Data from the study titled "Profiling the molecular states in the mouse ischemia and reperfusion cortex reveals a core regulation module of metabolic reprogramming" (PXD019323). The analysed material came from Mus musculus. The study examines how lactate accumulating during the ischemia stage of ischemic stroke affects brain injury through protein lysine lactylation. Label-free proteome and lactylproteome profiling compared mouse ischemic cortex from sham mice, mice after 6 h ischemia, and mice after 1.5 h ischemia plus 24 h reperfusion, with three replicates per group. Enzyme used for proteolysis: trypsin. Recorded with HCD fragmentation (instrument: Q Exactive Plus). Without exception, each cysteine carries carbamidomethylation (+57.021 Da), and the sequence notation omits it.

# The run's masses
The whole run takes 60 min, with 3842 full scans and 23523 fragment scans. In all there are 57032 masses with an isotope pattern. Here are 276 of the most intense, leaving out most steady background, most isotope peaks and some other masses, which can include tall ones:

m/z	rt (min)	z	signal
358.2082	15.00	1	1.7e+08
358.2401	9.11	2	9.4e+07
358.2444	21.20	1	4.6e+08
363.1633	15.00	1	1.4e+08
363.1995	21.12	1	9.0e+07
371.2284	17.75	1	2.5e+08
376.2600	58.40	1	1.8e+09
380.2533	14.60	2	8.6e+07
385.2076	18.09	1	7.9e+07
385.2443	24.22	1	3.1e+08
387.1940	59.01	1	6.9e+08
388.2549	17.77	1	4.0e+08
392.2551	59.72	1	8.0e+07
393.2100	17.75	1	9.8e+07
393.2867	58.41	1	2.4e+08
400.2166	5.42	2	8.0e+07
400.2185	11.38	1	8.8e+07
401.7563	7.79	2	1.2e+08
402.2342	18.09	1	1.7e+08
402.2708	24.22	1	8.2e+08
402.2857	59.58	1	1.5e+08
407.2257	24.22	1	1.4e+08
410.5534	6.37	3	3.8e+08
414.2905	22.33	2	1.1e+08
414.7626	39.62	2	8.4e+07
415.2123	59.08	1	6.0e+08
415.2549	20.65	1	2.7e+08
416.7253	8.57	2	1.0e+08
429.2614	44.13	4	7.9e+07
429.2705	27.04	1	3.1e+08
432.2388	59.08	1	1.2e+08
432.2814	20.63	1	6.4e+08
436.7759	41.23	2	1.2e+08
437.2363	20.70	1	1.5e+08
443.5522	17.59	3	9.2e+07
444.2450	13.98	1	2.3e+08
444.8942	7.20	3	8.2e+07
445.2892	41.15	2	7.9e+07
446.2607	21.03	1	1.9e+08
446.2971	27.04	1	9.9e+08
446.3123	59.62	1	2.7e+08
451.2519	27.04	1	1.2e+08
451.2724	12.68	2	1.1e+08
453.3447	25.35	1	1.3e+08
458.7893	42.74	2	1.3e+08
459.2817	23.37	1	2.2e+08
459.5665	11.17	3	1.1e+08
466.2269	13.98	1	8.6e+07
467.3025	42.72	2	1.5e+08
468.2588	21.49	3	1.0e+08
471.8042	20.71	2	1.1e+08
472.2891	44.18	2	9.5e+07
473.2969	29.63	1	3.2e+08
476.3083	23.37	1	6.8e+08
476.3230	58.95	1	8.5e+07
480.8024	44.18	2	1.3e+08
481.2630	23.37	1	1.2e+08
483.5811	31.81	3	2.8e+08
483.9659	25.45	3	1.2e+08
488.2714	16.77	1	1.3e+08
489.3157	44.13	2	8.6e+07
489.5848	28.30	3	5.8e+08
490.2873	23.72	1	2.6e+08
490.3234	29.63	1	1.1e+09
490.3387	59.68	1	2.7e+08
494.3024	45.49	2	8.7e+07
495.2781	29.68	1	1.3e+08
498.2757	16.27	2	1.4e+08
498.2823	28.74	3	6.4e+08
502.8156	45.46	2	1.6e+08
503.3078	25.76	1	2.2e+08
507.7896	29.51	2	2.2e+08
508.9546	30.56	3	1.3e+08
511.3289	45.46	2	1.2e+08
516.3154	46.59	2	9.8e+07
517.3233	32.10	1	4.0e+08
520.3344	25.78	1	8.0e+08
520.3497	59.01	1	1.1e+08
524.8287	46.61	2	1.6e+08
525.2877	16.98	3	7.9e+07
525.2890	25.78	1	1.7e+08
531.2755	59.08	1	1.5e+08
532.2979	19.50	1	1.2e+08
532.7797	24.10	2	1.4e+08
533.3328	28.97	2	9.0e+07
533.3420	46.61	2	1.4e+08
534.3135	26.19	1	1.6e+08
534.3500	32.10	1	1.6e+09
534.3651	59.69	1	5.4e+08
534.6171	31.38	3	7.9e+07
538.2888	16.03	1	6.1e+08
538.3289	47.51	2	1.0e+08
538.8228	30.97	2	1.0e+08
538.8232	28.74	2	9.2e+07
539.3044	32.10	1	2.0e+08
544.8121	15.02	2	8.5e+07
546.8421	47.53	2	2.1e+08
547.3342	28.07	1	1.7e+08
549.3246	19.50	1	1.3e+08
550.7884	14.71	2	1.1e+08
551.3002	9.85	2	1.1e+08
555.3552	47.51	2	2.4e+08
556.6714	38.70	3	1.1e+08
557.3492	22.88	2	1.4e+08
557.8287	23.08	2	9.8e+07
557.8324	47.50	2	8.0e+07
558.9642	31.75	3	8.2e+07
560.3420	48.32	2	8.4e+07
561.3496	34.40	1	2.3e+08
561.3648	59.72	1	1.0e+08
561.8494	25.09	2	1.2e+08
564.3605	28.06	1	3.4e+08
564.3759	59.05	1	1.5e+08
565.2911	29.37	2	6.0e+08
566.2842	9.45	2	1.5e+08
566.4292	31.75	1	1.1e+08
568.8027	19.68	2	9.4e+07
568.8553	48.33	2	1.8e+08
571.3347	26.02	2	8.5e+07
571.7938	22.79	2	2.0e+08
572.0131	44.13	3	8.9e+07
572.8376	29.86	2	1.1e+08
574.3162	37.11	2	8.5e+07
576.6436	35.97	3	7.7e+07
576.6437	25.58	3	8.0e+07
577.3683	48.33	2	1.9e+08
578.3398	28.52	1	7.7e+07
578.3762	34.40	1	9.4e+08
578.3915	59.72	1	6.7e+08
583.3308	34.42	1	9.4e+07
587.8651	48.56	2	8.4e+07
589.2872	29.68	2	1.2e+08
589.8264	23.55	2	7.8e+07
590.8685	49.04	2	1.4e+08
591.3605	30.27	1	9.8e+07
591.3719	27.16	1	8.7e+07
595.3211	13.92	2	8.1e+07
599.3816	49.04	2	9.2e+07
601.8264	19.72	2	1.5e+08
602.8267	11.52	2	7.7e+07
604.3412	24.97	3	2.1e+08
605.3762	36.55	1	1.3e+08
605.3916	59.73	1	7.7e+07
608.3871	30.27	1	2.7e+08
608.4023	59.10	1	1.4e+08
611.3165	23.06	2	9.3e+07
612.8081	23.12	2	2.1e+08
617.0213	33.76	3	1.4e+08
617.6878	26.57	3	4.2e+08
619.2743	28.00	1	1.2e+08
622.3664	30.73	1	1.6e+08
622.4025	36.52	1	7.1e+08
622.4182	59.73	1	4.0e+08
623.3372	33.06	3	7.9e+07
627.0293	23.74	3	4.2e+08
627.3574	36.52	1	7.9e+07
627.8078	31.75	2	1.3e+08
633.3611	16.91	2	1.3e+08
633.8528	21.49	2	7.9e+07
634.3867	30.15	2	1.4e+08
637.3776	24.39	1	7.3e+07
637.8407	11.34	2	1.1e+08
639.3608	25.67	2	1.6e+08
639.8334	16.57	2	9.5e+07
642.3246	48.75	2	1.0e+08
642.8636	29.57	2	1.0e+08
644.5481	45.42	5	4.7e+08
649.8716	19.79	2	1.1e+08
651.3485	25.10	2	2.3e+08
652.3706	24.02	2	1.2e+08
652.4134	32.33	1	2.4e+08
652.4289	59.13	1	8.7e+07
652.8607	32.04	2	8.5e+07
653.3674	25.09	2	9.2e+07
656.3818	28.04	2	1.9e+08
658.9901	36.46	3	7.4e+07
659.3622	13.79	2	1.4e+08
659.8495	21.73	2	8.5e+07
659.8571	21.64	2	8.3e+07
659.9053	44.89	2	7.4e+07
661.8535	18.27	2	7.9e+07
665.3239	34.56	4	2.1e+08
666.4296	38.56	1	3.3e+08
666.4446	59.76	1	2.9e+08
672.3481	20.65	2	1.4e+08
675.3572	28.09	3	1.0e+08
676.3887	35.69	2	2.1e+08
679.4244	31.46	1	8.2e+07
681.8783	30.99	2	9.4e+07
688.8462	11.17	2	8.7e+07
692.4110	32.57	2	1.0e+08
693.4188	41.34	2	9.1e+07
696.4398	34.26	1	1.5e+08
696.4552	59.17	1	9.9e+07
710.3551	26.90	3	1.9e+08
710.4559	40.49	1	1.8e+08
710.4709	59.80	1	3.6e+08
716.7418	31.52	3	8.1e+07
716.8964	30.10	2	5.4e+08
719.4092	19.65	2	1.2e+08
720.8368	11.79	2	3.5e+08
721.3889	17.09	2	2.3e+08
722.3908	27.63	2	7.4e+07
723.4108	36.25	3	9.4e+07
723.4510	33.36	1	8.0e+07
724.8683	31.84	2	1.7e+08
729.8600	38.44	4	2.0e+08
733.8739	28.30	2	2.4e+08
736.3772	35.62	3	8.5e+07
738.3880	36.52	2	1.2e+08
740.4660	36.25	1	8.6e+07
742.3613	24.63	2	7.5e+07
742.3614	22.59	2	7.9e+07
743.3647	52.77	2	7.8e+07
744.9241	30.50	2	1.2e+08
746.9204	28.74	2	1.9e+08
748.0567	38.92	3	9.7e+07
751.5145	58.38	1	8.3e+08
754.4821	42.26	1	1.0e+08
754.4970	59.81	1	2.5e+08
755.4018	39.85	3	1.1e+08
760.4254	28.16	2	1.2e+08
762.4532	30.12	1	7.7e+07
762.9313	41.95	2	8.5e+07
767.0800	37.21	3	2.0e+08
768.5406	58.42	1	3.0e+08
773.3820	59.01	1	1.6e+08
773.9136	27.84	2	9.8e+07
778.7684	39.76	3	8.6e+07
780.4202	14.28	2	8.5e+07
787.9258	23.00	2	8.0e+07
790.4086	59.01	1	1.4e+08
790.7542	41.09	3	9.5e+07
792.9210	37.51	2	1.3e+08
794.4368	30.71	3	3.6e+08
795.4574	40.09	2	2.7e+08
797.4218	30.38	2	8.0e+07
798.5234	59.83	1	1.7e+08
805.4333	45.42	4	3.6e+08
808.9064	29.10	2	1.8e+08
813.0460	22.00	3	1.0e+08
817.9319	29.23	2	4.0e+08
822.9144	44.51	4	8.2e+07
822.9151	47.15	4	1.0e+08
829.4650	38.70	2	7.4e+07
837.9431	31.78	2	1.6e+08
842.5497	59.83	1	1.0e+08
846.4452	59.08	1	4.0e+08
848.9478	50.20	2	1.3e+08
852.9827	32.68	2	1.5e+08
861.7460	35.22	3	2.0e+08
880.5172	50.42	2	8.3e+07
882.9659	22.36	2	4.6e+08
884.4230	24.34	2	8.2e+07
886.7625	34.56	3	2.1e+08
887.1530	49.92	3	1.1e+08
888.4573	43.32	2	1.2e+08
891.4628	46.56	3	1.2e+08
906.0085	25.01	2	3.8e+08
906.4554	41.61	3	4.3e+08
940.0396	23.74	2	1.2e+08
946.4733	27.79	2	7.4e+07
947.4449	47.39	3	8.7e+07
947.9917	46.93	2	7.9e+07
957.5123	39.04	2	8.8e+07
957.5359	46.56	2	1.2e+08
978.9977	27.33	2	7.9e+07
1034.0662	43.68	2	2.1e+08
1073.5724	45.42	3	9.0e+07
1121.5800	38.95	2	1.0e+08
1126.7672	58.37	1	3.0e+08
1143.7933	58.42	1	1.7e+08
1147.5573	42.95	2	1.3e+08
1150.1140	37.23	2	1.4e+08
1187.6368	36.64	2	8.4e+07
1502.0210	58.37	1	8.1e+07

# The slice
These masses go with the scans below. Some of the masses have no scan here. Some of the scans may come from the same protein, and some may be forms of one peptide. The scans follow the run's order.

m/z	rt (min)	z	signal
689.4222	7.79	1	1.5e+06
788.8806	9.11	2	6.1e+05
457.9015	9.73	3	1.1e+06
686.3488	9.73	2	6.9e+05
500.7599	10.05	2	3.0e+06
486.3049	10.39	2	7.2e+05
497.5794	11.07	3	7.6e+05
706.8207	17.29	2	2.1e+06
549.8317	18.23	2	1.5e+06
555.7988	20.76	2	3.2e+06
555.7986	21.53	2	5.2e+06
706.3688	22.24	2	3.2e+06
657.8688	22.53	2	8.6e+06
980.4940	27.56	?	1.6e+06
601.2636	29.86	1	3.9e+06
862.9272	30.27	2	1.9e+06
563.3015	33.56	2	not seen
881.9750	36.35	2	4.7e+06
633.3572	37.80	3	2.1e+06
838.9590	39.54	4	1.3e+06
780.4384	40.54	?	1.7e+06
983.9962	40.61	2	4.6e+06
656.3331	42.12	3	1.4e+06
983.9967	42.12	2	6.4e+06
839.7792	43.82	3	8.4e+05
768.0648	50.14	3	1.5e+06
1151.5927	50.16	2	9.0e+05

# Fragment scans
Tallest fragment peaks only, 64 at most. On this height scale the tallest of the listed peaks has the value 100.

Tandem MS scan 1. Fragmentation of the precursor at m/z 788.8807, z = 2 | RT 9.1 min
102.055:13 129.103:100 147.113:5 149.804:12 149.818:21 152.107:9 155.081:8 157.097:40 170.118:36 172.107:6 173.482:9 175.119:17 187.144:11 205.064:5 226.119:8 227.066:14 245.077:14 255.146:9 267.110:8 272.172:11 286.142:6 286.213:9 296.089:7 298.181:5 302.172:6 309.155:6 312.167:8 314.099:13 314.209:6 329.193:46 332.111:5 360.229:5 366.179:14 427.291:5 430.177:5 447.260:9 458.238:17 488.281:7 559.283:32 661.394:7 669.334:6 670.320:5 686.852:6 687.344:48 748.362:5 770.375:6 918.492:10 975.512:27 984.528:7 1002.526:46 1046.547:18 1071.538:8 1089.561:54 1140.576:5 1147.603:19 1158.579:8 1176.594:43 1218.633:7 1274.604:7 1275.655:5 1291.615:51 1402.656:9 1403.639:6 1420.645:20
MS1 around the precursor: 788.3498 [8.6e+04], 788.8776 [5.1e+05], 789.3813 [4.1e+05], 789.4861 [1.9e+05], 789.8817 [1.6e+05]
Proposed sequence: GVEDSSK(+86.04)TQTEGPR
Confidence: very likely, 90%
Source protein: Proline-rich transmembrane protein 2 (Prrt2, E9PUL5)
Ion assignments:
175.119  y1
272.172  y2
329.193  y3
458.238  y4
559.283  y5
687.344  y6
1002.526  y8
1089.561  y9
1176.594  y10
1291.615  y11
1420.645  y12
157.097  b2
286.142  b3
1402.656  b13
255.146  y2-NH3
312.167  y3-NH3
669.334  y6-H2O
670.320  y6-NH3
770.375  y7-H2O
984.528  y8-H2O
1071.538  y9-H2O
1158.579  y10-H2O
1274.604  y11-NH3
1403.639  y12-NH3
129.103  a2
155.081  int. GP
227.066  int. ED-H2O
245.077  int. ED
302.172  int. SK(+86.04)
314.099  int. EDS-H2O
332.111  int. EDS
102.055  imm. E

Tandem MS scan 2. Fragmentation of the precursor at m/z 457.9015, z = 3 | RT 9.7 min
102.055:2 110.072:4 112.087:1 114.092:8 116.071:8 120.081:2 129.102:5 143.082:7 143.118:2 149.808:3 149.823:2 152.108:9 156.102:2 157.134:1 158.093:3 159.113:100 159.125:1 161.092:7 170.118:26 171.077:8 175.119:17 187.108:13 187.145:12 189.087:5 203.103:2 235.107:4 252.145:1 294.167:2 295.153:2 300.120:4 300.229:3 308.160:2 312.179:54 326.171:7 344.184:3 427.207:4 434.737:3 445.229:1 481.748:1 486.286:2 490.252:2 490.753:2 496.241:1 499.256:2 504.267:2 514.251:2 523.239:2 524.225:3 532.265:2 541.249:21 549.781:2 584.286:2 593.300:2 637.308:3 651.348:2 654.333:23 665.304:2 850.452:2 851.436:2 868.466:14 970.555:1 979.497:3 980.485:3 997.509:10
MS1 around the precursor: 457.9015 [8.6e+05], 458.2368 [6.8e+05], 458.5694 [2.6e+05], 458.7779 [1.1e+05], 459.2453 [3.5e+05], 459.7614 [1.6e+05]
Proposed sequence: SVSTEK(+86.04)INDHR
Confidence: very likely, 90%
Source protein: Gamma-aminobutyric acid type B receptor subunit 1 (Gabbr1, Q9WV18)
Ion assignments:
175.119  y1
312.179  y2
427.207  y3
541.249  y4
654.333  y5
868.466  y6
434.737  y6^2
997.509  y7
499.256  y7^2
549.781  y8^2
593.300  y9^2
187.108  b2
158.093  y1-NH3
294.167  y2-H2O
295.153  y2-NH3
523.239  y4-H2O
524.225  y4-NH3
637.308  y5-NH3
850.452  y6-H2O
851.436  y6-NH3
979.497  y7-H2O
980.485  y7-NH3
490.252  y7-H2O^2
159.113  a2
161.092  int. ST-CO
171.077  int. ST-H2O
189.087  int. ST
326.171  int. EK(+86.04)-H2O
344.184  int. EK(+86.04)
445.229  int. TEK(+86.04)
532.265  int. STEK(+86.04)
102.055  imm. E
110.072  imm. H
112.087  imm. R-NH3
490.753  y7-H2O^2+i

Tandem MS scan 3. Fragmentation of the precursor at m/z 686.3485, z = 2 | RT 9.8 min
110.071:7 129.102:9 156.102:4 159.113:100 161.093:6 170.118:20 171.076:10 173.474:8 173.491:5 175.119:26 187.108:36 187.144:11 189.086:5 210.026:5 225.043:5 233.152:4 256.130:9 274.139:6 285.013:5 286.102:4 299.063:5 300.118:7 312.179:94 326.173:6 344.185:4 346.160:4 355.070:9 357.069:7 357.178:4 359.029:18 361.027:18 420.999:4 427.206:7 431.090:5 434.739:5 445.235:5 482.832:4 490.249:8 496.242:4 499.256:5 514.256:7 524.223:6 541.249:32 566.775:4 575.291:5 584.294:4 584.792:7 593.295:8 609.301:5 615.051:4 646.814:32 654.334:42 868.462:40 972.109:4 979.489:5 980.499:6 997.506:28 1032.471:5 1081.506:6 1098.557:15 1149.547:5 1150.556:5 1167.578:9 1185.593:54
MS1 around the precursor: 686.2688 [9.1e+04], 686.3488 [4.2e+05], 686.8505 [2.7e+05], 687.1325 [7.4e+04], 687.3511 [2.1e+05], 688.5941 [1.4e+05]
Same neutral mass as scan 2, at another charge and at about the same time. Recurring here: that scan's y3, y4, y5, y6, y6^2, y7, y7^2 and y9^2.
Proposed sequence: SVSTEK(+86.04)INDHR
Confidence: very likely, 90%
Source protein: Gamma-aminobutyric acid type B receptor subunit 1 (Gabbr1, Q9WV18)
Ion assignments:
175.119  y1
312.179  y2
427.206  y3
541.249  y4
654.334  y5
868.462  y6
434.739  y6^2
997.506  y7
499.256  y7^2
1098.557  y8
1185.593  y9
593.295  y9^2
187.108  b2
274.139  b3
524.223  y4-NH3
979.489  y7-H2O
490.249  y7-H2O^2
1167.578  y9-H2O
584.294  y9-H2O^2
256.130  b3-H2O
357.178  b4-H2O
159.113  a2
161.093  int. ST-CO
171.076  int. ST-H2O
189.086  int. ST
326.173  int. EK(+86.04)-H2O
344.185  int. EK(+86.04)
110.071  imm. H
980.499  y7-H2O+i

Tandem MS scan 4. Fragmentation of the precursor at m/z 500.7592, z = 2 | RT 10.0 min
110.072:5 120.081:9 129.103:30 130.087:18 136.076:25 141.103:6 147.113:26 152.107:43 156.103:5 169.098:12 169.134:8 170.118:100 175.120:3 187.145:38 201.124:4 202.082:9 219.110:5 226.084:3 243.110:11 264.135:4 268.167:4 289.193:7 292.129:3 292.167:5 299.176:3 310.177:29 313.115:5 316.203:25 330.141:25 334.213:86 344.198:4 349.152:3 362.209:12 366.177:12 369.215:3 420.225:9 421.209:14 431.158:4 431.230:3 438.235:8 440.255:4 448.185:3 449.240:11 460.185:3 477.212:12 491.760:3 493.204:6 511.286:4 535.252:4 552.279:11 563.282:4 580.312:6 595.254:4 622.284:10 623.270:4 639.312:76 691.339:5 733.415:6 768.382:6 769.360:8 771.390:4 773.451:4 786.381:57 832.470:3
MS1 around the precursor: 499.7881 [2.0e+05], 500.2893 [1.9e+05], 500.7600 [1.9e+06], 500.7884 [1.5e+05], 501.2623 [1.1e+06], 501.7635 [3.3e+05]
Proposed sequence: K(+86.04)FSNQYK
Confidence: very likely, 90%
Source protein: Ras-related protein Rab-7a (Rab7a, P51150)
Ion assignments:
147.113  y1
310.177  y2
438.235  y3
552.279  y4
639.312  y5
786.381  y6
362.209  b2
449.240  b3
563.282  b4
691.339  b5
129.103  y1-H2O
130.087  y1-NH3
292.167  y2-H2O
420.225  y3-H2O
421.209  y3-NH3
535.252  y4-NH3
622.284  y5-NH3
769.360  y6-NH3
344.198  b2-H2O
431.230  b3-H2O
187.145  a1
334.213  a2
491.760  prec-H2O^2
202.082  int. SN
243.110  int. NQ
264.135  int. QY-CO
292.129  int. QY
330.141  int. SNQ
349.152  int. FSN
477.212  int. FSNQ
493.204  int. SNQY
120.081  imm. F
136.076  imm. Y

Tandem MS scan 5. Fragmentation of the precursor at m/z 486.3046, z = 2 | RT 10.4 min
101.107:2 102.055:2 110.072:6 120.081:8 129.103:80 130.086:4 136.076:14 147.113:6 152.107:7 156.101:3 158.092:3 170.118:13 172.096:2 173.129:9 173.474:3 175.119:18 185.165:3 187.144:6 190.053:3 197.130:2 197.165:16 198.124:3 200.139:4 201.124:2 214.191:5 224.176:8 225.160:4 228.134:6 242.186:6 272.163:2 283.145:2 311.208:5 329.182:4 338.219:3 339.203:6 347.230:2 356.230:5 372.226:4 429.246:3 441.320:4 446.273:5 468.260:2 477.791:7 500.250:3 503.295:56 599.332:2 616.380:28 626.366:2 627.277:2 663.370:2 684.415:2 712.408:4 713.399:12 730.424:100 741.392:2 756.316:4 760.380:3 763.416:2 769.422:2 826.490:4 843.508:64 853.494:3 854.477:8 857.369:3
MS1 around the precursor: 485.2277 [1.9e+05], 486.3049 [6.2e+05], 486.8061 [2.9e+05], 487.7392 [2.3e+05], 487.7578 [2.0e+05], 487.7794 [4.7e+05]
Proposed sequence: KLNIGGK(+86.04)R
Confidence: very likely, 90%
Source protein: Ras-related protein Rab-21 (Rab21, P35282)
Ion assignments:
175.119  y1
446.273  y3
503.295  y4
616.380  y5
730.424  y6
843.508  y7
242.186  b2
356.230  b3
158.092  y1-NH3
372.226  y2-NH3
429.246  y3-NH3
713.399  y6-NH3
224.176  b2-H2O
225.160  b2-NH3
338.219  b3-H2O
339.203  b3-NH3
101.107  a1
214.191  a2
477.791  prec-NH3^2
200.139  int. LN-CO
228.134  int. LN
272.163  int. GK(+86.04)
329.182  int. GGK(+86.04)

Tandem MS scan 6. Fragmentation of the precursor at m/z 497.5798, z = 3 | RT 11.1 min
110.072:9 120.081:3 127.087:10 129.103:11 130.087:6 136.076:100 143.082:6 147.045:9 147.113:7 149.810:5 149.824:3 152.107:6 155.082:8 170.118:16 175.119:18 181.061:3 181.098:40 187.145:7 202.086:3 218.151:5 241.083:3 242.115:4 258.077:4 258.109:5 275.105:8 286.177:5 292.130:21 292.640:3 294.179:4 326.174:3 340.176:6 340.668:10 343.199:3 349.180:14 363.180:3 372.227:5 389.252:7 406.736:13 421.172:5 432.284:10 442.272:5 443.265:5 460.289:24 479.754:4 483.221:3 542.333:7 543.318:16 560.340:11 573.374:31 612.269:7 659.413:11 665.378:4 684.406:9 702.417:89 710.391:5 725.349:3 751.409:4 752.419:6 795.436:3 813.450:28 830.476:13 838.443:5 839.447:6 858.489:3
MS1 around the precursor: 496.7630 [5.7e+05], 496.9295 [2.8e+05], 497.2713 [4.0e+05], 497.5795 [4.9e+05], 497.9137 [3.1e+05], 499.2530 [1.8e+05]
Proposed sequence: unknown

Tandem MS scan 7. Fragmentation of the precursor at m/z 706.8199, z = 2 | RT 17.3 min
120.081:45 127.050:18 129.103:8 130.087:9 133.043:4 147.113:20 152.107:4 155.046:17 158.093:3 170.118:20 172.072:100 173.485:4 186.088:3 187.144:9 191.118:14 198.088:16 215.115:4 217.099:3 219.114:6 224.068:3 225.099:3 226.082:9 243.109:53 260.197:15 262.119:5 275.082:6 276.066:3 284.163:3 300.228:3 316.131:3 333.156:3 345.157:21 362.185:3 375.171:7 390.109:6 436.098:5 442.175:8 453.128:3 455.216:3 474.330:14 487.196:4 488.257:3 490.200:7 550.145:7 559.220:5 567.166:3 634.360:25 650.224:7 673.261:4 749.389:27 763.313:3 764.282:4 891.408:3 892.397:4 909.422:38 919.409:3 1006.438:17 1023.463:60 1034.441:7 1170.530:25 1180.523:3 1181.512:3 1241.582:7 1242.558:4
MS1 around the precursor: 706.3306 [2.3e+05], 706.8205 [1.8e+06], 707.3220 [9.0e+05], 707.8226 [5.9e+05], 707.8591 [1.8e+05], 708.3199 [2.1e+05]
Proposed sequence: GNAFNCDCK(+86.04)LK
Confidence: very likely, 90%
Source protein: Leucine-rich glioma-inactivated protein 1 (Lgi1, Q9JIA1)
Ion assignments:
147.113  y1
260.197  y2
474.330  y3
634.360  y4
749.389  y5
909.422  y6
455.216  y6^2
1023.463  y7
1170.530  y8
172.072  b2
243.109  b3
129.103  y1-H2O
130.087  y1-NH3
891.408  y6-H2O
892.397  y6-NH3
1006.438  y7-NH3
155.046  b2-NH3
225.099  b3-H2O
226.082  b3-NH3
487.196  b5-NH3
215.115  a3
158.093  int. NA-CO
186.088  int. NA
191.118  int. AF-CO
219.114  int. AF
262.119  int. FN
275.082  int. NC
276.066  int. CD
333.156  int. NAF
375.171  int. CK(+86.04)
390.109  int. NCD
436.098  int. CDC
488.257  int. CK(+86.04)L
490.200  int. DCK(+86.04)
120.081  imm. F
133.043  imm. C(cam)

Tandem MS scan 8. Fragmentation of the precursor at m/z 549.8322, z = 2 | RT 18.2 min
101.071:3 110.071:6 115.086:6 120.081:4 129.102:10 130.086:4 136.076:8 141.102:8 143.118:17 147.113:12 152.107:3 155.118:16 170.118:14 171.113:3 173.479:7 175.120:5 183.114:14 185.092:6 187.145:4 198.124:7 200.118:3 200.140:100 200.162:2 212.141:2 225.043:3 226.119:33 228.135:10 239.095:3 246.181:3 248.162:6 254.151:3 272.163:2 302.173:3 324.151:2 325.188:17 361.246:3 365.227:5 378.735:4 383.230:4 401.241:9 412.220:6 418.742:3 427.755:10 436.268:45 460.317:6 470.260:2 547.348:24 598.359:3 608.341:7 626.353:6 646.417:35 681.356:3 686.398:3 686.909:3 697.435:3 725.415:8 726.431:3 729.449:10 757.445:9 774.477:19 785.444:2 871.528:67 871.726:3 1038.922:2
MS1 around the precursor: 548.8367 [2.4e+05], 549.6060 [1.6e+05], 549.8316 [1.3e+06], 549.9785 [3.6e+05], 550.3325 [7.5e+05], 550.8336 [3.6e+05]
Proposed sequence: NIPQVSK(+86.04)VK
Confidence: very likely, 90%
Source protein: ArfGAP with dual PH domains 1 (Adap1, E9PY16)
Ion assignments:
147.113  y1
246.181  y2
460.317  y3
547.348  y4
646.417  y5
774.477  y6
871.528  y7
436.268  y7^2
228.135  b2
325.188  b3
129.102  y1-H2O
130.086  y1-NH3
757.445  y6-NH3
378.735  y6-H2O^2
427.755  y7-NH3^2
200.140  a2
198.124  int. PQ-CO
226.119  int. PQ
302.173  int. SK(+86.04)
383.230  int. VSK(+86.04)-H2O
401.241  int. VSK(+86.04)
412.220  int. PQVS
626.353  int. PQVSK(+86.04)
101.071  imm. Q

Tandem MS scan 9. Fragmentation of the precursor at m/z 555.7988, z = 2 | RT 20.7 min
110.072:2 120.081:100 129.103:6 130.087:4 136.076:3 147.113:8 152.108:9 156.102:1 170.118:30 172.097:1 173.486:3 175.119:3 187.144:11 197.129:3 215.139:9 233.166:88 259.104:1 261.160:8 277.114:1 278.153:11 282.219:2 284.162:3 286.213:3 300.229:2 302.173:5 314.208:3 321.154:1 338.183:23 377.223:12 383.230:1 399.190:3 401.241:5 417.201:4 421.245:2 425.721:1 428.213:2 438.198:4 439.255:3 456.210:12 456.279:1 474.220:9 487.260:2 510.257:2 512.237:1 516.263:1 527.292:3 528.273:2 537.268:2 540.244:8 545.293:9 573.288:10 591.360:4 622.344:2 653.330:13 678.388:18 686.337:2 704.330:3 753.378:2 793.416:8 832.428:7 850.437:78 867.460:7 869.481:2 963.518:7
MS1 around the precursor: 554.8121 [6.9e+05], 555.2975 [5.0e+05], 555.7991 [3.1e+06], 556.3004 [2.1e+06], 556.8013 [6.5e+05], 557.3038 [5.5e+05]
Proposed sequence: FIGDSK(+86.04)VMK
Confidence: very likely, 90%
Source protein: Leucine-rich glioma-inactivated protein 1 (Lgi1, Q9JIA1)
Ion assignments:
147.113  y1
278.153  y2
377.223  y3
591.360  y4
678.388  y5
793.416  y6
850.437  y7
425.721  y7^2
963.518  y8
261.160  b2
129.103  y1-H2O
130.087  y1-NH3
832.428  y7-H2O
233.166  a2
284.162  int. SK(+86.04)-H2O
286.213  int. K(+86.04)V-CO
302.173  int. SK(+86.04)
314.208  int. K(+86.04)V
383.230  int. SK(+86.04)V-H2O
399.190  int. DSK(+86.04)-H2O
401.241  int. SK(+86.04)V
417.201  int. DSK(+86.04)
474.220  int. GDSK(+86.04)
120.081  imm. F

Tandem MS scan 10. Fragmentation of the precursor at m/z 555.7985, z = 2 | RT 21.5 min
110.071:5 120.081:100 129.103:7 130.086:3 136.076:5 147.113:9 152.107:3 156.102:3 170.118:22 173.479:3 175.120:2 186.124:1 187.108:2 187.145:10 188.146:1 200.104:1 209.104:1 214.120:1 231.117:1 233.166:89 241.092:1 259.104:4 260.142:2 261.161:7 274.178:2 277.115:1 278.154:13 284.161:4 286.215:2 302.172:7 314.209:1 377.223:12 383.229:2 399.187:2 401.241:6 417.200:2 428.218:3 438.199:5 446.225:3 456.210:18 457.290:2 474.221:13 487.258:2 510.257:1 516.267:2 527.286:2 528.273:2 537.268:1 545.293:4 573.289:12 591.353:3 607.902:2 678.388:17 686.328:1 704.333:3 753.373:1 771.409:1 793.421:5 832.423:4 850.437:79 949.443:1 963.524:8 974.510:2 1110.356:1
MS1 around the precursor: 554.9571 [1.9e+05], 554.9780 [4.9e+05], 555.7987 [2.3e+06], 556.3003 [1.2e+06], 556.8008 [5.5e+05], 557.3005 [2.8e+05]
The same precursor as scan 9. The peaks in common include that scan's y1, y2, y3, y4, y5, y6, y7 and y8.
Proposed sequence: FIGDSK(+86.04)VMK
Confidence: very likely, 90%
Source protein: Leucine-rich glioma-inactivated protein 1 (Lgi1, Q9JIA1)
Ion assignments:
147.113  y1
278.154  y2
377.223  y3
591.353  y4
678.388  y5
793.421  y6
850.437  y7
963.524  y8
261.161  b2
129.103  y1-H2O
130.086  y1-NH3
260.142  y2-H2O
832.423  y7-H2O
233.166  a2
231.117  int. VM
274.178  int. SK(+86.04)-CO
284.161  int. SK(+86.04)-H2O
286.215  int. K(+86.04)V-CO
302.172  int. SK(+86.04)
314.209  int. K(+86.04)V
383.229  int. SK(+86.04)V-H2O
399.187  int. DSK(+86.04)-H2O
401.241  int. SK(+86.04)V
417.200  int. DSK(+86.04)
474.221  int. GDSK(+86.04)
516.267  int. DSK(+86.04)V
120.081  imm. F

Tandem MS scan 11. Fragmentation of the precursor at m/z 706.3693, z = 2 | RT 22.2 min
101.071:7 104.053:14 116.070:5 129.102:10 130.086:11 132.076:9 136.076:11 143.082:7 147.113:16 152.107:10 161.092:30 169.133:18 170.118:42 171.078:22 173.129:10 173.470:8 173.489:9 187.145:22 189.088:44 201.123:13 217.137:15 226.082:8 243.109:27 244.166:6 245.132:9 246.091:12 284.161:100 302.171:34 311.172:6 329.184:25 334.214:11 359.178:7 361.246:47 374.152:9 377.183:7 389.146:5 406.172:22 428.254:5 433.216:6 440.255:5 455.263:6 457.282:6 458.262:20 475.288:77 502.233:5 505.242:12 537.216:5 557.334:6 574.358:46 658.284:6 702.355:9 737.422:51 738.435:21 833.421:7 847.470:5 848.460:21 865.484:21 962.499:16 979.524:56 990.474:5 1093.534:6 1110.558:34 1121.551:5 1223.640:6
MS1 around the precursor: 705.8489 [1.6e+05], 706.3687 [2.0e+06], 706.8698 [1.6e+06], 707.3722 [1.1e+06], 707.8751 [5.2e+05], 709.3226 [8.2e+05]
Proposed sequence: TSLMNQYVNK(+86.04)K
Confidence: very likely, 90%
Source protein: Ras-related protein Rab-7a (Rab7a, P51150)
Ion assignments:
147.113  y1
361.246  y2
475.288  y3
574.358  y4
737.422  y5
865.484  y6
979.524  y7
1110.558  y8
1223.640  y9
189.088  b2
302.171  b3
433.216  b4
129.102  y1-H2O
130.086  y1-NH3
457.282  y3-H2O
458.262  y3-NH3
557.334  y4-NH3
848.460  y6-NH3
962.499  y7-NH3
1093.534  y8-NH3
171.078  b2-H2O
284.161  b3-H2O
658.284  b6-NH3
161.092  a2
173.129  int. SL-CO
201.123  int. SL
217.137  int. LM-CO
243.109  int. NQ
245.132  int. LM
246.091  int. MN
329.184  int. NK(+86.04)
359.178  int. LMN
374.152  int. MNQ
377.183  int. YVN
406.172  int. NQY
428.254  int. VNK(+86.04)
505.242  int. NQYV
537.216  int. MNQY
101.071  imm. Q
104.053  imm. M
136.076  imm. Y

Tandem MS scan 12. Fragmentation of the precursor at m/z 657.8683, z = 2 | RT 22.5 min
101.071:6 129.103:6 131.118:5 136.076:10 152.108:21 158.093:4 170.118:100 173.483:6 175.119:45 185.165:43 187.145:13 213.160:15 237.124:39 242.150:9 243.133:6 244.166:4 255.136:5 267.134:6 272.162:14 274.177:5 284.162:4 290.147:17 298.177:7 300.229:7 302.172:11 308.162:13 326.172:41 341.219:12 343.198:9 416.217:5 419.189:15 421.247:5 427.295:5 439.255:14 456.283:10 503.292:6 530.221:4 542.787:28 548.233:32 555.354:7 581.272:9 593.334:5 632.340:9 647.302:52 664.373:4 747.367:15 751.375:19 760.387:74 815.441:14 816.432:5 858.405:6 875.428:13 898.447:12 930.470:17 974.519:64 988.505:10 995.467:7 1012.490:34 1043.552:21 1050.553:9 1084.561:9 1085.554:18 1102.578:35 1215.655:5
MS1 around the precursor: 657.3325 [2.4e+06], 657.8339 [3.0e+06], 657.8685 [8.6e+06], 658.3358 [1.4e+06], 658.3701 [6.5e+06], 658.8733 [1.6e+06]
Proposed sequence: VLQK(+86.04)LVEEDR
Confidence: very likely, 90%
Source protein: Proline-rich transmembrane protein 2 (Prrt2, E9PUL5)
Ion assignments:
175.119  y1
290.147  y2
419.189  y3
548.233  y4
647.302  y5
760.387  y6
974.519  y7
1102.578  y8
1215.655  y9
213.160  b2
341.219  b3
555.354  b4
158.093  y1-NH3
530.221  y4-H2O
1084.561  y8-H2O
1085.554  y8-NH3
542.787  y8-H2O^2
185.165  a2
242.150  int. LQ
343.198  int. QK(+86.04)
427.295  int. K(+86.04)LV
456.283  int. LQK(+86.04)
101.071  imm. Q

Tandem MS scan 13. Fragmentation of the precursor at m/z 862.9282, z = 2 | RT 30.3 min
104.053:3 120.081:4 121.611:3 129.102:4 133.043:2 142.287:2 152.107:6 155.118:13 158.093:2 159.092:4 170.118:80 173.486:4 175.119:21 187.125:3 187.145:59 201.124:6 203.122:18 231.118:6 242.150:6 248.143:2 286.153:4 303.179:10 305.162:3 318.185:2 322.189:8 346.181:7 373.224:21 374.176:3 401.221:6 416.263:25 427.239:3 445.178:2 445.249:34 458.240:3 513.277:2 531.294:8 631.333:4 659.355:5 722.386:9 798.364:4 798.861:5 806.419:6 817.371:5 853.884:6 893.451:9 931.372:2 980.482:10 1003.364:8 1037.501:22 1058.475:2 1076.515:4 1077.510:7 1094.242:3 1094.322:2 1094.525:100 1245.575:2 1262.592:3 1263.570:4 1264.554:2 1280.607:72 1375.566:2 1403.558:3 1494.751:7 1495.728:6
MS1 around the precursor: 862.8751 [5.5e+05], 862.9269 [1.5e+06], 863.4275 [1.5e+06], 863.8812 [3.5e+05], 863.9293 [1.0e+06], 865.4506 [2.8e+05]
Proposed sequence: VMK(+86.04)WGGSSFQDIQR
Confidence: very likely, 90%
Source protein: Leucine-rich glioma-inactivated protein 1 (Lgi1, Q9JIA1)
Ion assignments:
175.119  y1
303.179  y2
416.263  y3
531.294  y4
659.355  y5
806.419  y6
893.451  y7
980.482  y8
1037.501  y9
1094.525  y10
1280.607  y11
1494.751  y12
231.118  b2
445.249  b3
631.333  b4
158.093  y1-NH3
286.153  y2-NH3
513.277  y4-H2O
1076.515  y10-H2O
1077.510  y10-NH3
1262.592  y11-H2O
1263.570  y11-NH3
427.239  b3-H2O
203.122  a2
242.150  int. IQ
318.185  int. MK(+86.04)-CO
346.181  int. MK(+86.04)
373.224  int. K(+86.04)W-CO
401.221  int. K(+86.04)W
458.240  int. K(+86.04)WG
104.053  imm. M
120.081  imm. F
159.092  imm. W

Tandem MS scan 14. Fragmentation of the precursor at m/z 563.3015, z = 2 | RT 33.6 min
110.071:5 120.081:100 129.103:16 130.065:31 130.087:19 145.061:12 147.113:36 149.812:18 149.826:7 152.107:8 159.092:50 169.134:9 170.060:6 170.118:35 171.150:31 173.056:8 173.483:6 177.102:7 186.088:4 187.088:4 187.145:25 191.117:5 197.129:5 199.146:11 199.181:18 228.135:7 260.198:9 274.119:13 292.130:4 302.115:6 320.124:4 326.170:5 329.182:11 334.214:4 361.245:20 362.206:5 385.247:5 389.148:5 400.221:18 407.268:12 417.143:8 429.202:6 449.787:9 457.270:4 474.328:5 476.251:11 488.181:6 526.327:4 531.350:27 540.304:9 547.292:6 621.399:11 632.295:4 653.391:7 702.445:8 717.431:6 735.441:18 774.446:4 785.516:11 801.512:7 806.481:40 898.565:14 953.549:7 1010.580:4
Proposed sequence: DGFANK(+86.04)FIK
Confidence: very likely, 90%
Source protein: Leucine-rich glioma-inactivated protein 1 (Lgi1, Q9JIA1)
Ion assignments:
147.113  y1
260.198  y2
407.268  y3
621.399  y4
735.441  y5
806.481  y6
953.549  y7
1010.580  y8
173.056  b2
320.124  b3
129.103  y1-H2O
130.087  y1-NH3
302.115  b3-H2O
488.181  b5-NH3
145.061  a2
292.130  a3
400.221  int. ANK(+86.04)
476.251  int. NK(+86.04)F
547.292  int. FANK(+86.04)
120.081  imm. F

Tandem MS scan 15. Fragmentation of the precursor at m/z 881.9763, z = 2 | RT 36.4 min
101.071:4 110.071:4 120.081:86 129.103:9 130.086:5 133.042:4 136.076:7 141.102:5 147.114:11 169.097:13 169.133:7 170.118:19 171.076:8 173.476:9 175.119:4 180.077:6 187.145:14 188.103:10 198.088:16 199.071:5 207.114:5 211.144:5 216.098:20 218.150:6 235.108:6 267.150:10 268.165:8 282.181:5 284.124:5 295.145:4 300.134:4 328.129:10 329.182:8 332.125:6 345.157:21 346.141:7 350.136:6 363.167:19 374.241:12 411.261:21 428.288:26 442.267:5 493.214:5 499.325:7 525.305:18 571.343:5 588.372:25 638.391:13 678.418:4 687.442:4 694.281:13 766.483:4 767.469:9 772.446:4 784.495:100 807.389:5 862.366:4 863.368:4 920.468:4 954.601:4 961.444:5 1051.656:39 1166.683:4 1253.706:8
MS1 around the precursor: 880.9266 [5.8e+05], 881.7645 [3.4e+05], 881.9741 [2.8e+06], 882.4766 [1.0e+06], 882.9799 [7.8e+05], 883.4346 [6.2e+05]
Proposed sequence: QSFFSDPAVPVK(+86.04)NLK
Confidence: very likely, 90%
Source protein: Gamma-aminobutyric acid type B receptor subunit 1 (Gabbr1, Q9WV18)
Ion assignments:
147.114  y1
374.241  y3
588.372  y4
687.442  y5
784.495  y6
954.601  y8
1051.656  y9
1166.683  y10
1253.706  y11
216.098  b2
363.167  b3
129.103  y1-H2O
130.086  y1-NH3
571.343  y4-NH3
767.469  y6-NH3
198.088  b2-H2O
199.071  b2-NH3
345.157  b3-H2O
346.141  b3-NH3
493.214  b4-NH3
694.281  b6-H2O
863.368  b8-NH3
961.444  b9-H2O
101.071  a1
188.103  a2
141.102  int. PA-CO
169.097  int. PA
207.114  int. SF-CO
235.108  int. SF
267.150  int. FF-CO
268.165  int. PAV
284.124  int. DPA
295.145  int. FF
329.182  int. K(+86.04)N
332.125  int. FSD-H2O
350.136  int. FSD
411.261  int. PVK(+86.04)
442.267  int. K(+86.04)NL
525.305  int. PVK(+86.04)N
638.391  int. PVK(+86.04)NL
678.418  int. PAVPVK(+86.04)
120.081  imm. F

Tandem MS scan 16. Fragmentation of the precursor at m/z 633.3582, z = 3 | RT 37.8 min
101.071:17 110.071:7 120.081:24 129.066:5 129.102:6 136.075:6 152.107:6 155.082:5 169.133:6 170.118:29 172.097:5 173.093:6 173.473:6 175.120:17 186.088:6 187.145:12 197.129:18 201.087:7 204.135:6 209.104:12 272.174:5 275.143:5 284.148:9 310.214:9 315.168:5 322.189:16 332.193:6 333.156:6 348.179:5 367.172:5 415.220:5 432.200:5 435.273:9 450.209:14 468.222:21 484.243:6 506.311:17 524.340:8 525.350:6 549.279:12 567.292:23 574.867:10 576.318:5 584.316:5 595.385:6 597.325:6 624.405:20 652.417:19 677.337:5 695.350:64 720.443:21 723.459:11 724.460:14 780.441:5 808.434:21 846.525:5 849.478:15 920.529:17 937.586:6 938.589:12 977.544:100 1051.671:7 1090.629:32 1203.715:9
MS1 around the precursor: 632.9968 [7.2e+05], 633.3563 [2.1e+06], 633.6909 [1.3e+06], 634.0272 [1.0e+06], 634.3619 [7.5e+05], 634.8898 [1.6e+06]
Proposed sequence: HAASTVQILGAEK(+86.04)ALFR
Confidence: very likely, 90%
Source protein: Nucleolar protein 58 (Nop58, Q6DFW4)
Ion assignments:
175.120  y1
322.189  y2
435.273  y3
506.311  y4
720.443  y5
920.529  y7
977.544  y8
1090.629  y9
1203.715  y10
209.104  b2
367.172  b4
468.222  b5
567.292  b6
284.148  b6^2
695.350  b7
348.179  b7^2
808.434  b8
450.209  b5-H2O
549.279  b6-H2O
275.143  b6-H2O^2
677.337  b7-H2O
780.441  a8
129.066  int. GA
173.093  int. AE-CO
201.087  int. AE
415.220  int. AEK(+86.04)
101.071  imm. Q
110.071  imm. H
120.081  imm. F

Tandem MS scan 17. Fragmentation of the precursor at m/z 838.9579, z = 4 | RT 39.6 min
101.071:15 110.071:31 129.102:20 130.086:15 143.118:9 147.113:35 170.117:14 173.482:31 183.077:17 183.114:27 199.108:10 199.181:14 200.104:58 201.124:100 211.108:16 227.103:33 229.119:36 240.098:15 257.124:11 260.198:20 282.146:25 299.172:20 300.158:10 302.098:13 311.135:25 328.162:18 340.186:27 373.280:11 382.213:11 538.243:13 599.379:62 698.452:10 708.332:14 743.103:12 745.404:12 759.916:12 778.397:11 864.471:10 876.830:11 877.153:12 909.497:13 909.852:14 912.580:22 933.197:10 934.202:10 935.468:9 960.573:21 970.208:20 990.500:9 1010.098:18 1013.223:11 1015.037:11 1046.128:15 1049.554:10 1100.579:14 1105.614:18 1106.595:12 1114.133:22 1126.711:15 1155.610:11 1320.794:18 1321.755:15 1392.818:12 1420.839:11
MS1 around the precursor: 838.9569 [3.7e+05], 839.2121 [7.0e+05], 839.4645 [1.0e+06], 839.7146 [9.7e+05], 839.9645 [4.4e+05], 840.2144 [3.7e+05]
Proposed sequence: EVAQQAVDADVHAVGVSTLAAGHK(+86.04)TLVPELIK
Confidence: toss-up, 40%
Source protein: Methylmalonyl-CoA mutase, mitochondrial (Mmut, P16332), if the peptide is right
Ion assignments:
147.113  y1
260.198  y2
373.280  y3
599.379  y5
698.452  y6
912.580  y8
1126.711  y9
1320.794  y11
960.573  y18^2
1010.098  y19^2
1114.133  y21^2
743.103  y21^3
909.497  y26^3
933.197  y27^3
229.119  b2
300.158  b3
129.102  y1-H2O
130.086  y1-NH3
211.108  b2-H2O
282.146  b3-H2O
201.124  a2
199.108  int. PE-CO
200.104  int. AQ
227.103  int. PE
257.124  int. QQ
299.172  int. VAQ
302.098  int. DAD
328.162  int. AQQ
340.186  int. PEL
101.071  imm. Q
110.071  imm. H

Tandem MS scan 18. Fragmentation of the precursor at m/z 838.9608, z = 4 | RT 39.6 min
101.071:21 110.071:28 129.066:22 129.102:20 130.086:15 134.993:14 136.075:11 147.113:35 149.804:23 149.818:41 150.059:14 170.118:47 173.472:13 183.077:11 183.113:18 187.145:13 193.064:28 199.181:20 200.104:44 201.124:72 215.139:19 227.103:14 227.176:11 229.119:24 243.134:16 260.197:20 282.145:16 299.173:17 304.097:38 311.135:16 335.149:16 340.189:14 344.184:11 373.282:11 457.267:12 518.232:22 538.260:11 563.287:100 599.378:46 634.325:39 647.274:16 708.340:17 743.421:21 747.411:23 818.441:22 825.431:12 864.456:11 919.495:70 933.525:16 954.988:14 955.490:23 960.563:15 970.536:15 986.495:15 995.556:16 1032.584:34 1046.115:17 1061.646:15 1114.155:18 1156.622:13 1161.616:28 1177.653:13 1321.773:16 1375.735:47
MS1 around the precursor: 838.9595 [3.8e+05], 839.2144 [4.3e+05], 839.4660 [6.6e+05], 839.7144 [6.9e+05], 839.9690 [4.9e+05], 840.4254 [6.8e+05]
Proposed sequence: EVAQQAVDADVHAVGVSTLAAGHK(+86.04)TLVPELIK
Confidence: long shot, 25%
Source protein: Methylmalonyl-CoA mutase, mitochondrial (Mmut, P16332), if the peptide is right
Ion assignments:
147.113  y1
260.197  y2
373.282  y3
187.145  y3^2
599.378  y5
960.563  y18^2
1114.155  y21^2
229.119  b2
129.102  y1-H2O
130.086  y1-NH3
282.145  b3-H2O
538.260  b5-H2O
201.124  a2
200.104  int. AAG
299.173  int. VAQ
340.189  int. PEL
101.071  imm. Q
110.071  imm. H

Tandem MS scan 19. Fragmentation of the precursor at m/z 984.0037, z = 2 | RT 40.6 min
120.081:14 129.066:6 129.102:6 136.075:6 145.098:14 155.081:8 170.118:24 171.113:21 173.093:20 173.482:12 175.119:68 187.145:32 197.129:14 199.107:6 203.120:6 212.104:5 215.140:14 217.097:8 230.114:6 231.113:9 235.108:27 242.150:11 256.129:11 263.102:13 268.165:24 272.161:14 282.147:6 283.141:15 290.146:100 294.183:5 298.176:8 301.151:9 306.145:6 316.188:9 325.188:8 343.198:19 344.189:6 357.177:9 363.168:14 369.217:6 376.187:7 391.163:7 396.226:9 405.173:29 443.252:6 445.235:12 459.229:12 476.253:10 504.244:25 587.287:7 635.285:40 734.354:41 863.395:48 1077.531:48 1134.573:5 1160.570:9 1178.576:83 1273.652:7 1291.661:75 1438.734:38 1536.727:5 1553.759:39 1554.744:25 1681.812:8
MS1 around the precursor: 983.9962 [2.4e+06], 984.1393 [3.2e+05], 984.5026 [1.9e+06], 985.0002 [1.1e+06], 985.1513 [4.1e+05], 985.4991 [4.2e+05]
Proposed sequence: ATIGADFLTK(+86.04)EVMVDDR
Confidence: very likely, 90%
Source protein: Ras-related protein Rab-7a (Rab7a, P51150)
Ion assignments:
175.119  y1
290.146  y2
405.173  y3
504.244  y4
635.285  y5
734.354  y6
863.395  y7
1077.531  y8
1178.576  y9
1291.661  y10
1438.734  y11
1553.759  y12
1681.812  y14
173.093  b2
343.198  b4
1160.570  y9-H2O
1273.652  y10-H2O
1536.727  y12-NH3
155.081  b2-H2O
268.165  b3-H2O
325.188  b4-H2O
396.226  b5-H2O
145.098  a2
129.066  int. GA
171.113  int. IG
187.145  int. TI-CO
197.129  int. TI-H2O
215.140  int. TI
235.108  int. DF-CO
242.150  int. IGA
263.102  int. DF
272.161  int. TIG
298.176  int. TK(+86.04)-H2O
316.188  int. TK(+86.04)
357.177  int. IGAD
376.187  int. DFL
391.163  int. GADF
443.252  int. K(+86.04)EV
459.229  int. EVMV
120.081  imm. F

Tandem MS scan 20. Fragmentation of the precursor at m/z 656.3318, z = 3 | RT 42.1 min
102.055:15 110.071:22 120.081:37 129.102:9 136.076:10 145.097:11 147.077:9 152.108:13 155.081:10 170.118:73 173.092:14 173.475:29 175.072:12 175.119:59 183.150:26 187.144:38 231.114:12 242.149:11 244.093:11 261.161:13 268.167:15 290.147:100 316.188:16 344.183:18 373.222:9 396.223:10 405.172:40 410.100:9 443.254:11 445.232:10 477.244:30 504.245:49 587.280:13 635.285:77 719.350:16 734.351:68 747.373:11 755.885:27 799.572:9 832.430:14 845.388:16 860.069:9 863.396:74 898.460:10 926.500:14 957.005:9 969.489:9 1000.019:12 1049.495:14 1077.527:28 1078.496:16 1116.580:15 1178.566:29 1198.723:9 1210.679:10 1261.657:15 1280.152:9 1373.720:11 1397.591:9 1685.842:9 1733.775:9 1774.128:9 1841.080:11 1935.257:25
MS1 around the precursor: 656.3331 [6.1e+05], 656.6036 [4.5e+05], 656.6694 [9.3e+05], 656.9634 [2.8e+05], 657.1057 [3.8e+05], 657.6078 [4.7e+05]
The same neutral mass as scan 19, at another charge, but 2 min later. The peaks in common include scan 19's y2, y3, y4, y5, y6, y7, y8 and y9.
Proposed sequence: ATIGADFLTK(+86.04)EVMVDDR
Confidence: very likely, 90%
Source protein: Ras-related protein Rab-7a (Rab7a, P51150)
Ion assignments:
175.119  y1
290.147  y2
405.172  y3
504.245  y4
635.285  y5
734.351  y6
863.396  y7
1077.527  y8
1178.566  y9
173.092  b2
845.388  y7-H2O
155.081  b2-H2O
268.167  b3-H2O
396.223  b5-H2O
145.097  a2
242.149  int. IGA
244.093  int. GAD
261.161  int. FL
316.188  int. TK(+86.04)
344.183  int. K(+86.04)E
443.254  int. K(+86.04)EV
445.232  int. TK(+86.04)E
102.055  imm. E
120.081  imm. F

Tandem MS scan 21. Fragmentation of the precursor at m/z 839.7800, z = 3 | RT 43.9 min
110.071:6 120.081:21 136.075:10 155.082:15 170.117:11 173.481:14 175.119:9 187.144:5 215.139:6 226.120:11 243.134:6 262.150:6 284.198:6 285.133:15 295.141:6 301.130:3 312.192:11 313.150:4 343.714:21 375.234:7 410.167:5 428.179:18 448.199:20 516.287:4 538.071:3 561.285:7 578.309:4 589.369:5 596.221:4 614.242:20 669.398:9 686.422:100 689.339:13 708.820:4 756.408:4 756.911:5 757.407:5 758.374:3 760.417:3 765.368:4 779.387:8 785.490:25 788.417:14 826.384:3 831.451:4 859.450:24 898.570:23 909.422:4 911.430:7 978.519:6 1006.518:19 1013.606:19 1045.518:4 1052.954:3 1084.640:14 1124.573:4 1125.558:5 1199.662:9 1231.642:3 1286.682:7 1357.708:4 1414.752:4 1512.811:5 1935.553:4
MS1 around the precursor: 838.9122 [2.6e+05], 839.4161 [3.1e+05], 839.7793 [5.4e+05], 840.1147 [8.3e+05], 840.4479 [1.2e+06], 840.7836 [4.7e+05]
Proposed sequence: FHYLQVAFPGASDADLVPK(+86.04)LSR
Confidence: very likely, 90%
Source protein: ArfGAP with dual PH domains 1 (Adap1, E9PY16)
Ion assignments:
175.119  y1
262.150  y2
375.234  y3
589.369  y4
686.422  y5
343.714  y5^2
785.490  y6
898.570  y7
1013.606  y8
1084.640  y9
1199.662  y10
1286.682  y11
1414.752  y13
756.408  y14^2
285.133  b2
448.199  b3
561.285  b4
689.339  b5
788.417  b6
859.450  b7
1006.518  b8
1231.642  b11
669.398  y5-NH3
760.417  a6
831.451  a7
978.519  a8
155.082  int. PG
226.120  int. PGA
284.198  int. PK(+86.04)-CO
301.130  int. HY
312.192  int. PK(+86.04)
313.150  int. PGAS
428.179  int. PGASD
110.071  imm. H
120.081  imm. F
136.075  imm. Y
756.911  y14^2+i
757.407  y14^2+2i

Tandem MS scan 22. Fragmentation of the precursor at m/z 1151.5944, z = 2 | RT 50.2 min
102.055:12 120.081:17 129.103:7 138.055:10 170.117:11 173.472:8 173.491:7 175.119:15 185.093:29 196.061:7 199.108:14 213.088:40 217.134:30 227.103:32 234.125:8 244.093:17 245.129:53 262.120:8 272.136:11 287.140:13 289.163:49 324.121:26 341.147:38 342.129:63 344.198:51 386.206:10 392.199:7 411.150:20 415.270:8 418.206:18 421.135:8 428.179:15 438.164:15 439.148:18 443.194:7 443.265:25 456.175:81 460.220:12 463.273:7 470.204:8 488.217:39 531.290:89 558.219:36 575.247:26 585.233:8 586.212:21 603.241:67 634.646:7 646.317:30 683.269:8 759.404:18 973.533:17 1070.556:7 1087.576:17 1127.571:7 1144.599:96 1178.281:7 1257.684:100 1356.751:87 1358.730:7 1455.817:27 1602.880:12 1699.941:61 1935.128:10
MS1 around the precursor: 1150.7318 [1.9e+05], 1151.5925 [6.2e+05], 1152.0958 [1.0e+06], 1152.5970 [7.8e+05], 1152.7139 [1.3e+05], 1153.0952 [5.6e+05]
Proposed sequence: DPENFPFVVLGNK(+86.04)IDLENR
Confidence: very likely, 90%
Source protein: Ras-related protein Rab-7a (Rab7a, P51150)
Ion assignments:
175.119  y1
289.163  y2
418.206  y3
531.290  y4
646.317  y5
759.404  y6
973.533  y7
1087.576  y8
1144.599  y9
1257.684  y10
1356.751  y11
1455.817  y12
1602.880  y13
1699.941  y14
213.088  b2
342.129  b3
456.175  b4
603.241  b5
272.136  y2-NH3
1070.556  y8-NH3
1127.571  y9-NH3
324.121  b3-H2O
438.164  b4-H2O
439.148  b4-NH3
585.233  b5-H2O
586.212  b5-NH3
683.269  b6-NH3
185.093  a2
428.179  a4
575.247  a5
199.108  int. PE-CO
217.134  int. FP-CO
227.103  int. PE
234.125  int. NF-CO
244.093  int. EN
245.129  int. FP
262.120  int. NF
341.147  int. PEN
344.198  int. PFV
386.206  int. GNK(+86.04)
392.199  int. FPF
443.265  int. PFVV
488.217  int. PENF
102.055  imm. E
120.081  imm. F

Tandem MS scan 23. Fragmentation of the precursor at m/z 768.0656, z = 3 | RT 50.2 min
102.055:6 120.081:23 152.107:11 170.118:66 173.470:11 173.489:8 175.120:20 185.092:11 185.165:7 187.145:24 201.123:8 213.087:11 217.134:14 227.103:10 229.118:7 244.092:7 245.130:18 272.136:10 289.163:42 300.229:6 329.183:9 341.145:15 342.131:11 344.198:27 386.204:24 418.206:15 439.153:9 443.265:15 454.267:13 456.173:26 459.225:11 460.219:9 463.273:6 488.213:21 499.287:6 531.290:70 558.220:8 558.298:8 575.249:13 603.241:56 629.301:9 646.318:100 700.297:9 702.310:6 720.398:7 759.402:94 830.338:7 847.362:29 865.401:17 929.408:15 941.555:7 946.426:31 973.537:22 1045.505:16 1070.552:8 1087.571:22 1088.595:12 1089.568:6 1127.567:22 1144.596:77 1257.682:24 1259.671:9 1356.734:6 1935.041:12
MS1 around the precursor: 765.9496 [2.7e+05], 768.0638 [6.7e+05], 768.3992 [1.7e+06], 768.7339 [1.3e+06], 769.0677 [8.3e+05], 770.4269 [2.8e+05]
The same neutral mass as scan 22, at another charge and at about the same time. Recurring here: that scan's y4, y5, y6, y7, y8, y9, y10 and y11.
Proposed sequence: DPENFPFVVLGNK(+86.04)IDLENR
Confidence: very likely, 90%
Source protein: Ras-related protein Rab-7a (Rab7a, P51150)
Ion assignments:
175.120  y1
289.163  y2
418.206  y3
531.290  y4
646.318  y5
759.402  y6
973.537  y7
1087.571  y8
1144.596  y9
1257.682  y10
1356.734  y11
213.087  b2
342.131  b3
456.173  b4
603.241  b5
700.297  b6
847.362  b7
946.426  b8
1045.505  b9
272.136  y2-NH3
1070.552  y8-NH3
1127.567  y9-NH3
439.153  b4-NH3
830.338  b7-NH3
929.408  b8-NH3
185.092  a2
575.249  a5
201.123  int. ID-CO
217.134  int. FP-CO
227.103  int. PE
229.118  int. ID
244.092  int. EN
245.130  int. FP
329.183  int. NK(+86.04)
341.145  int. PEN
344.198  int. PFV
386.204  int. GNK(+86.04)
443.265  int. PFVV
488.213  int. PENF
499.287  int. LGNK(+86.04)
102.055  imm. E
120.081  imm. F

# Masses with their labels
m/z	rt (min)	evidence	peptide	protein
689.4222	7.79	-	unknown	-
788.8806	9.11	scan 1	GVEDSSK(+86.04)TQTEGPR	Prrt2
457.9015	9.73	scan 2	SVSTEK(+86.04)INDHR	Gabbr1
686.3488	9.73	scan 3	SVSTEK(+86.04)INDHR	Gabbr1
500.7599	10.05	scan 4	K(+86.04)FSNQYK	Rab7a
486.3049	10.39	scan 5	KLNIGGK(+86.04)R	Rab21
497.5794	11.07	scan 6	unknown	-
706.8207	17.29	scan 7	GNAFNCDCK(+86.04)LK	Lgi1
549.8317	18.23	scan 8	NIPQVSK(+86.04)VK	Adap1
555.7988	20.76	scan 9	FIGDSK(+86.04)VMK	Lgi1
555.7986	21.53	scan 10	FIGDSK(+86.04)VMK	Lgi1
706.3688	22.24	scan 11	TSLMNQYVNK(+86.04)K	Rab7a
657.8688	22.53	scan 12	VLQK(+86.04)LVEEDR	Prrt2
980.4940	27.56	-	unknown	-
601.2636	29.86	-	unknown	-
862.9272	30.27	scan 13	VMK(+86.04)WGGSSFQDIQR	Lgi1
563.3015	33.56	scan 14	DGFANK(+86.04)FIK	Lgi1
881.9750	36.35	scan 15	QSFFSDPAVPVK(+86.04)NLK	Gabbr1
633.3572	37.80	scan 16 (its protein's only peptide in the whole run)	HAASTVQILGAEK(+86.04)ALFR	Nop58 (rests on one peptide)
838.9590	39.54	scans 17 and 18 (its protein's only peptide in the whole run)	EVAQQAVDADVHAVGVSTLAAGHK(+86.04)TLVPELIK (only a guess)	Mmut, if the peptide is right (rests on one peptide)
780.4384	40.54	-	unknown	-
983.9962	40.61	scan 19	ATIGADFLTK(+86.04)EVMVDDR	Rab7a
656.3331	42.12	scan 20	ATIGADFLTK(+86.04)EVMVDDR	Rab7a
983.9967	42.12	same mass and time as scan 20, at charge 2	ATIGADFLTK(+86.04)EVMVDDR	Rab7a
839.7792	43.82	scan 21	FHYLQVAFPGASDADLVPK(+86.04)LSR	Adap1
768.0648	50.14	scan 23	DPENFPFVVLGNK(+86.04)IDLENR	Rab7a
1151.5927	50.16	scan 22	DPENFPFVVLGNK(+86.04)IDLENR	Rab7a

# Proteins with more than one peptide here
- Scans 1 and 12: 2 peptides of Proline-rich transmembrane protein 2 (Prrt2, E9PUL5). These scans cover residues 13-26 and 224-233 of its 346 residues.
- Scans 2, 3 and 15: 2 peptides of Gamma-aminobutyric acid type B receptor subunit 1 (Gabbr1, Q9WV18). These scans cover residues 340-354 and 792-802 of its 960 residues.
- Scans 4, 11, 19, 20, 22 and 23: 4 peptides of Ras-related protein Rab-7a (Rab7a, P51150). These scans cover residues 22-55 and 114-132 of its 207 residues.
- Scans 7, 9, 10, 13 and 14: 4 peptides of Leucine-rich glioma-inactivated protein 1 (Lgi1, Q9JIA1). These scans cover residues 172-182, 312-320 and 451-470 of its 557 residues.
- Scans 8 and 21: 2 peptides of ArfGAP with dual PH domains 1 (Adap1, E9PY16). These scans cover residues 50-58 and 230-251 of its 374 residues.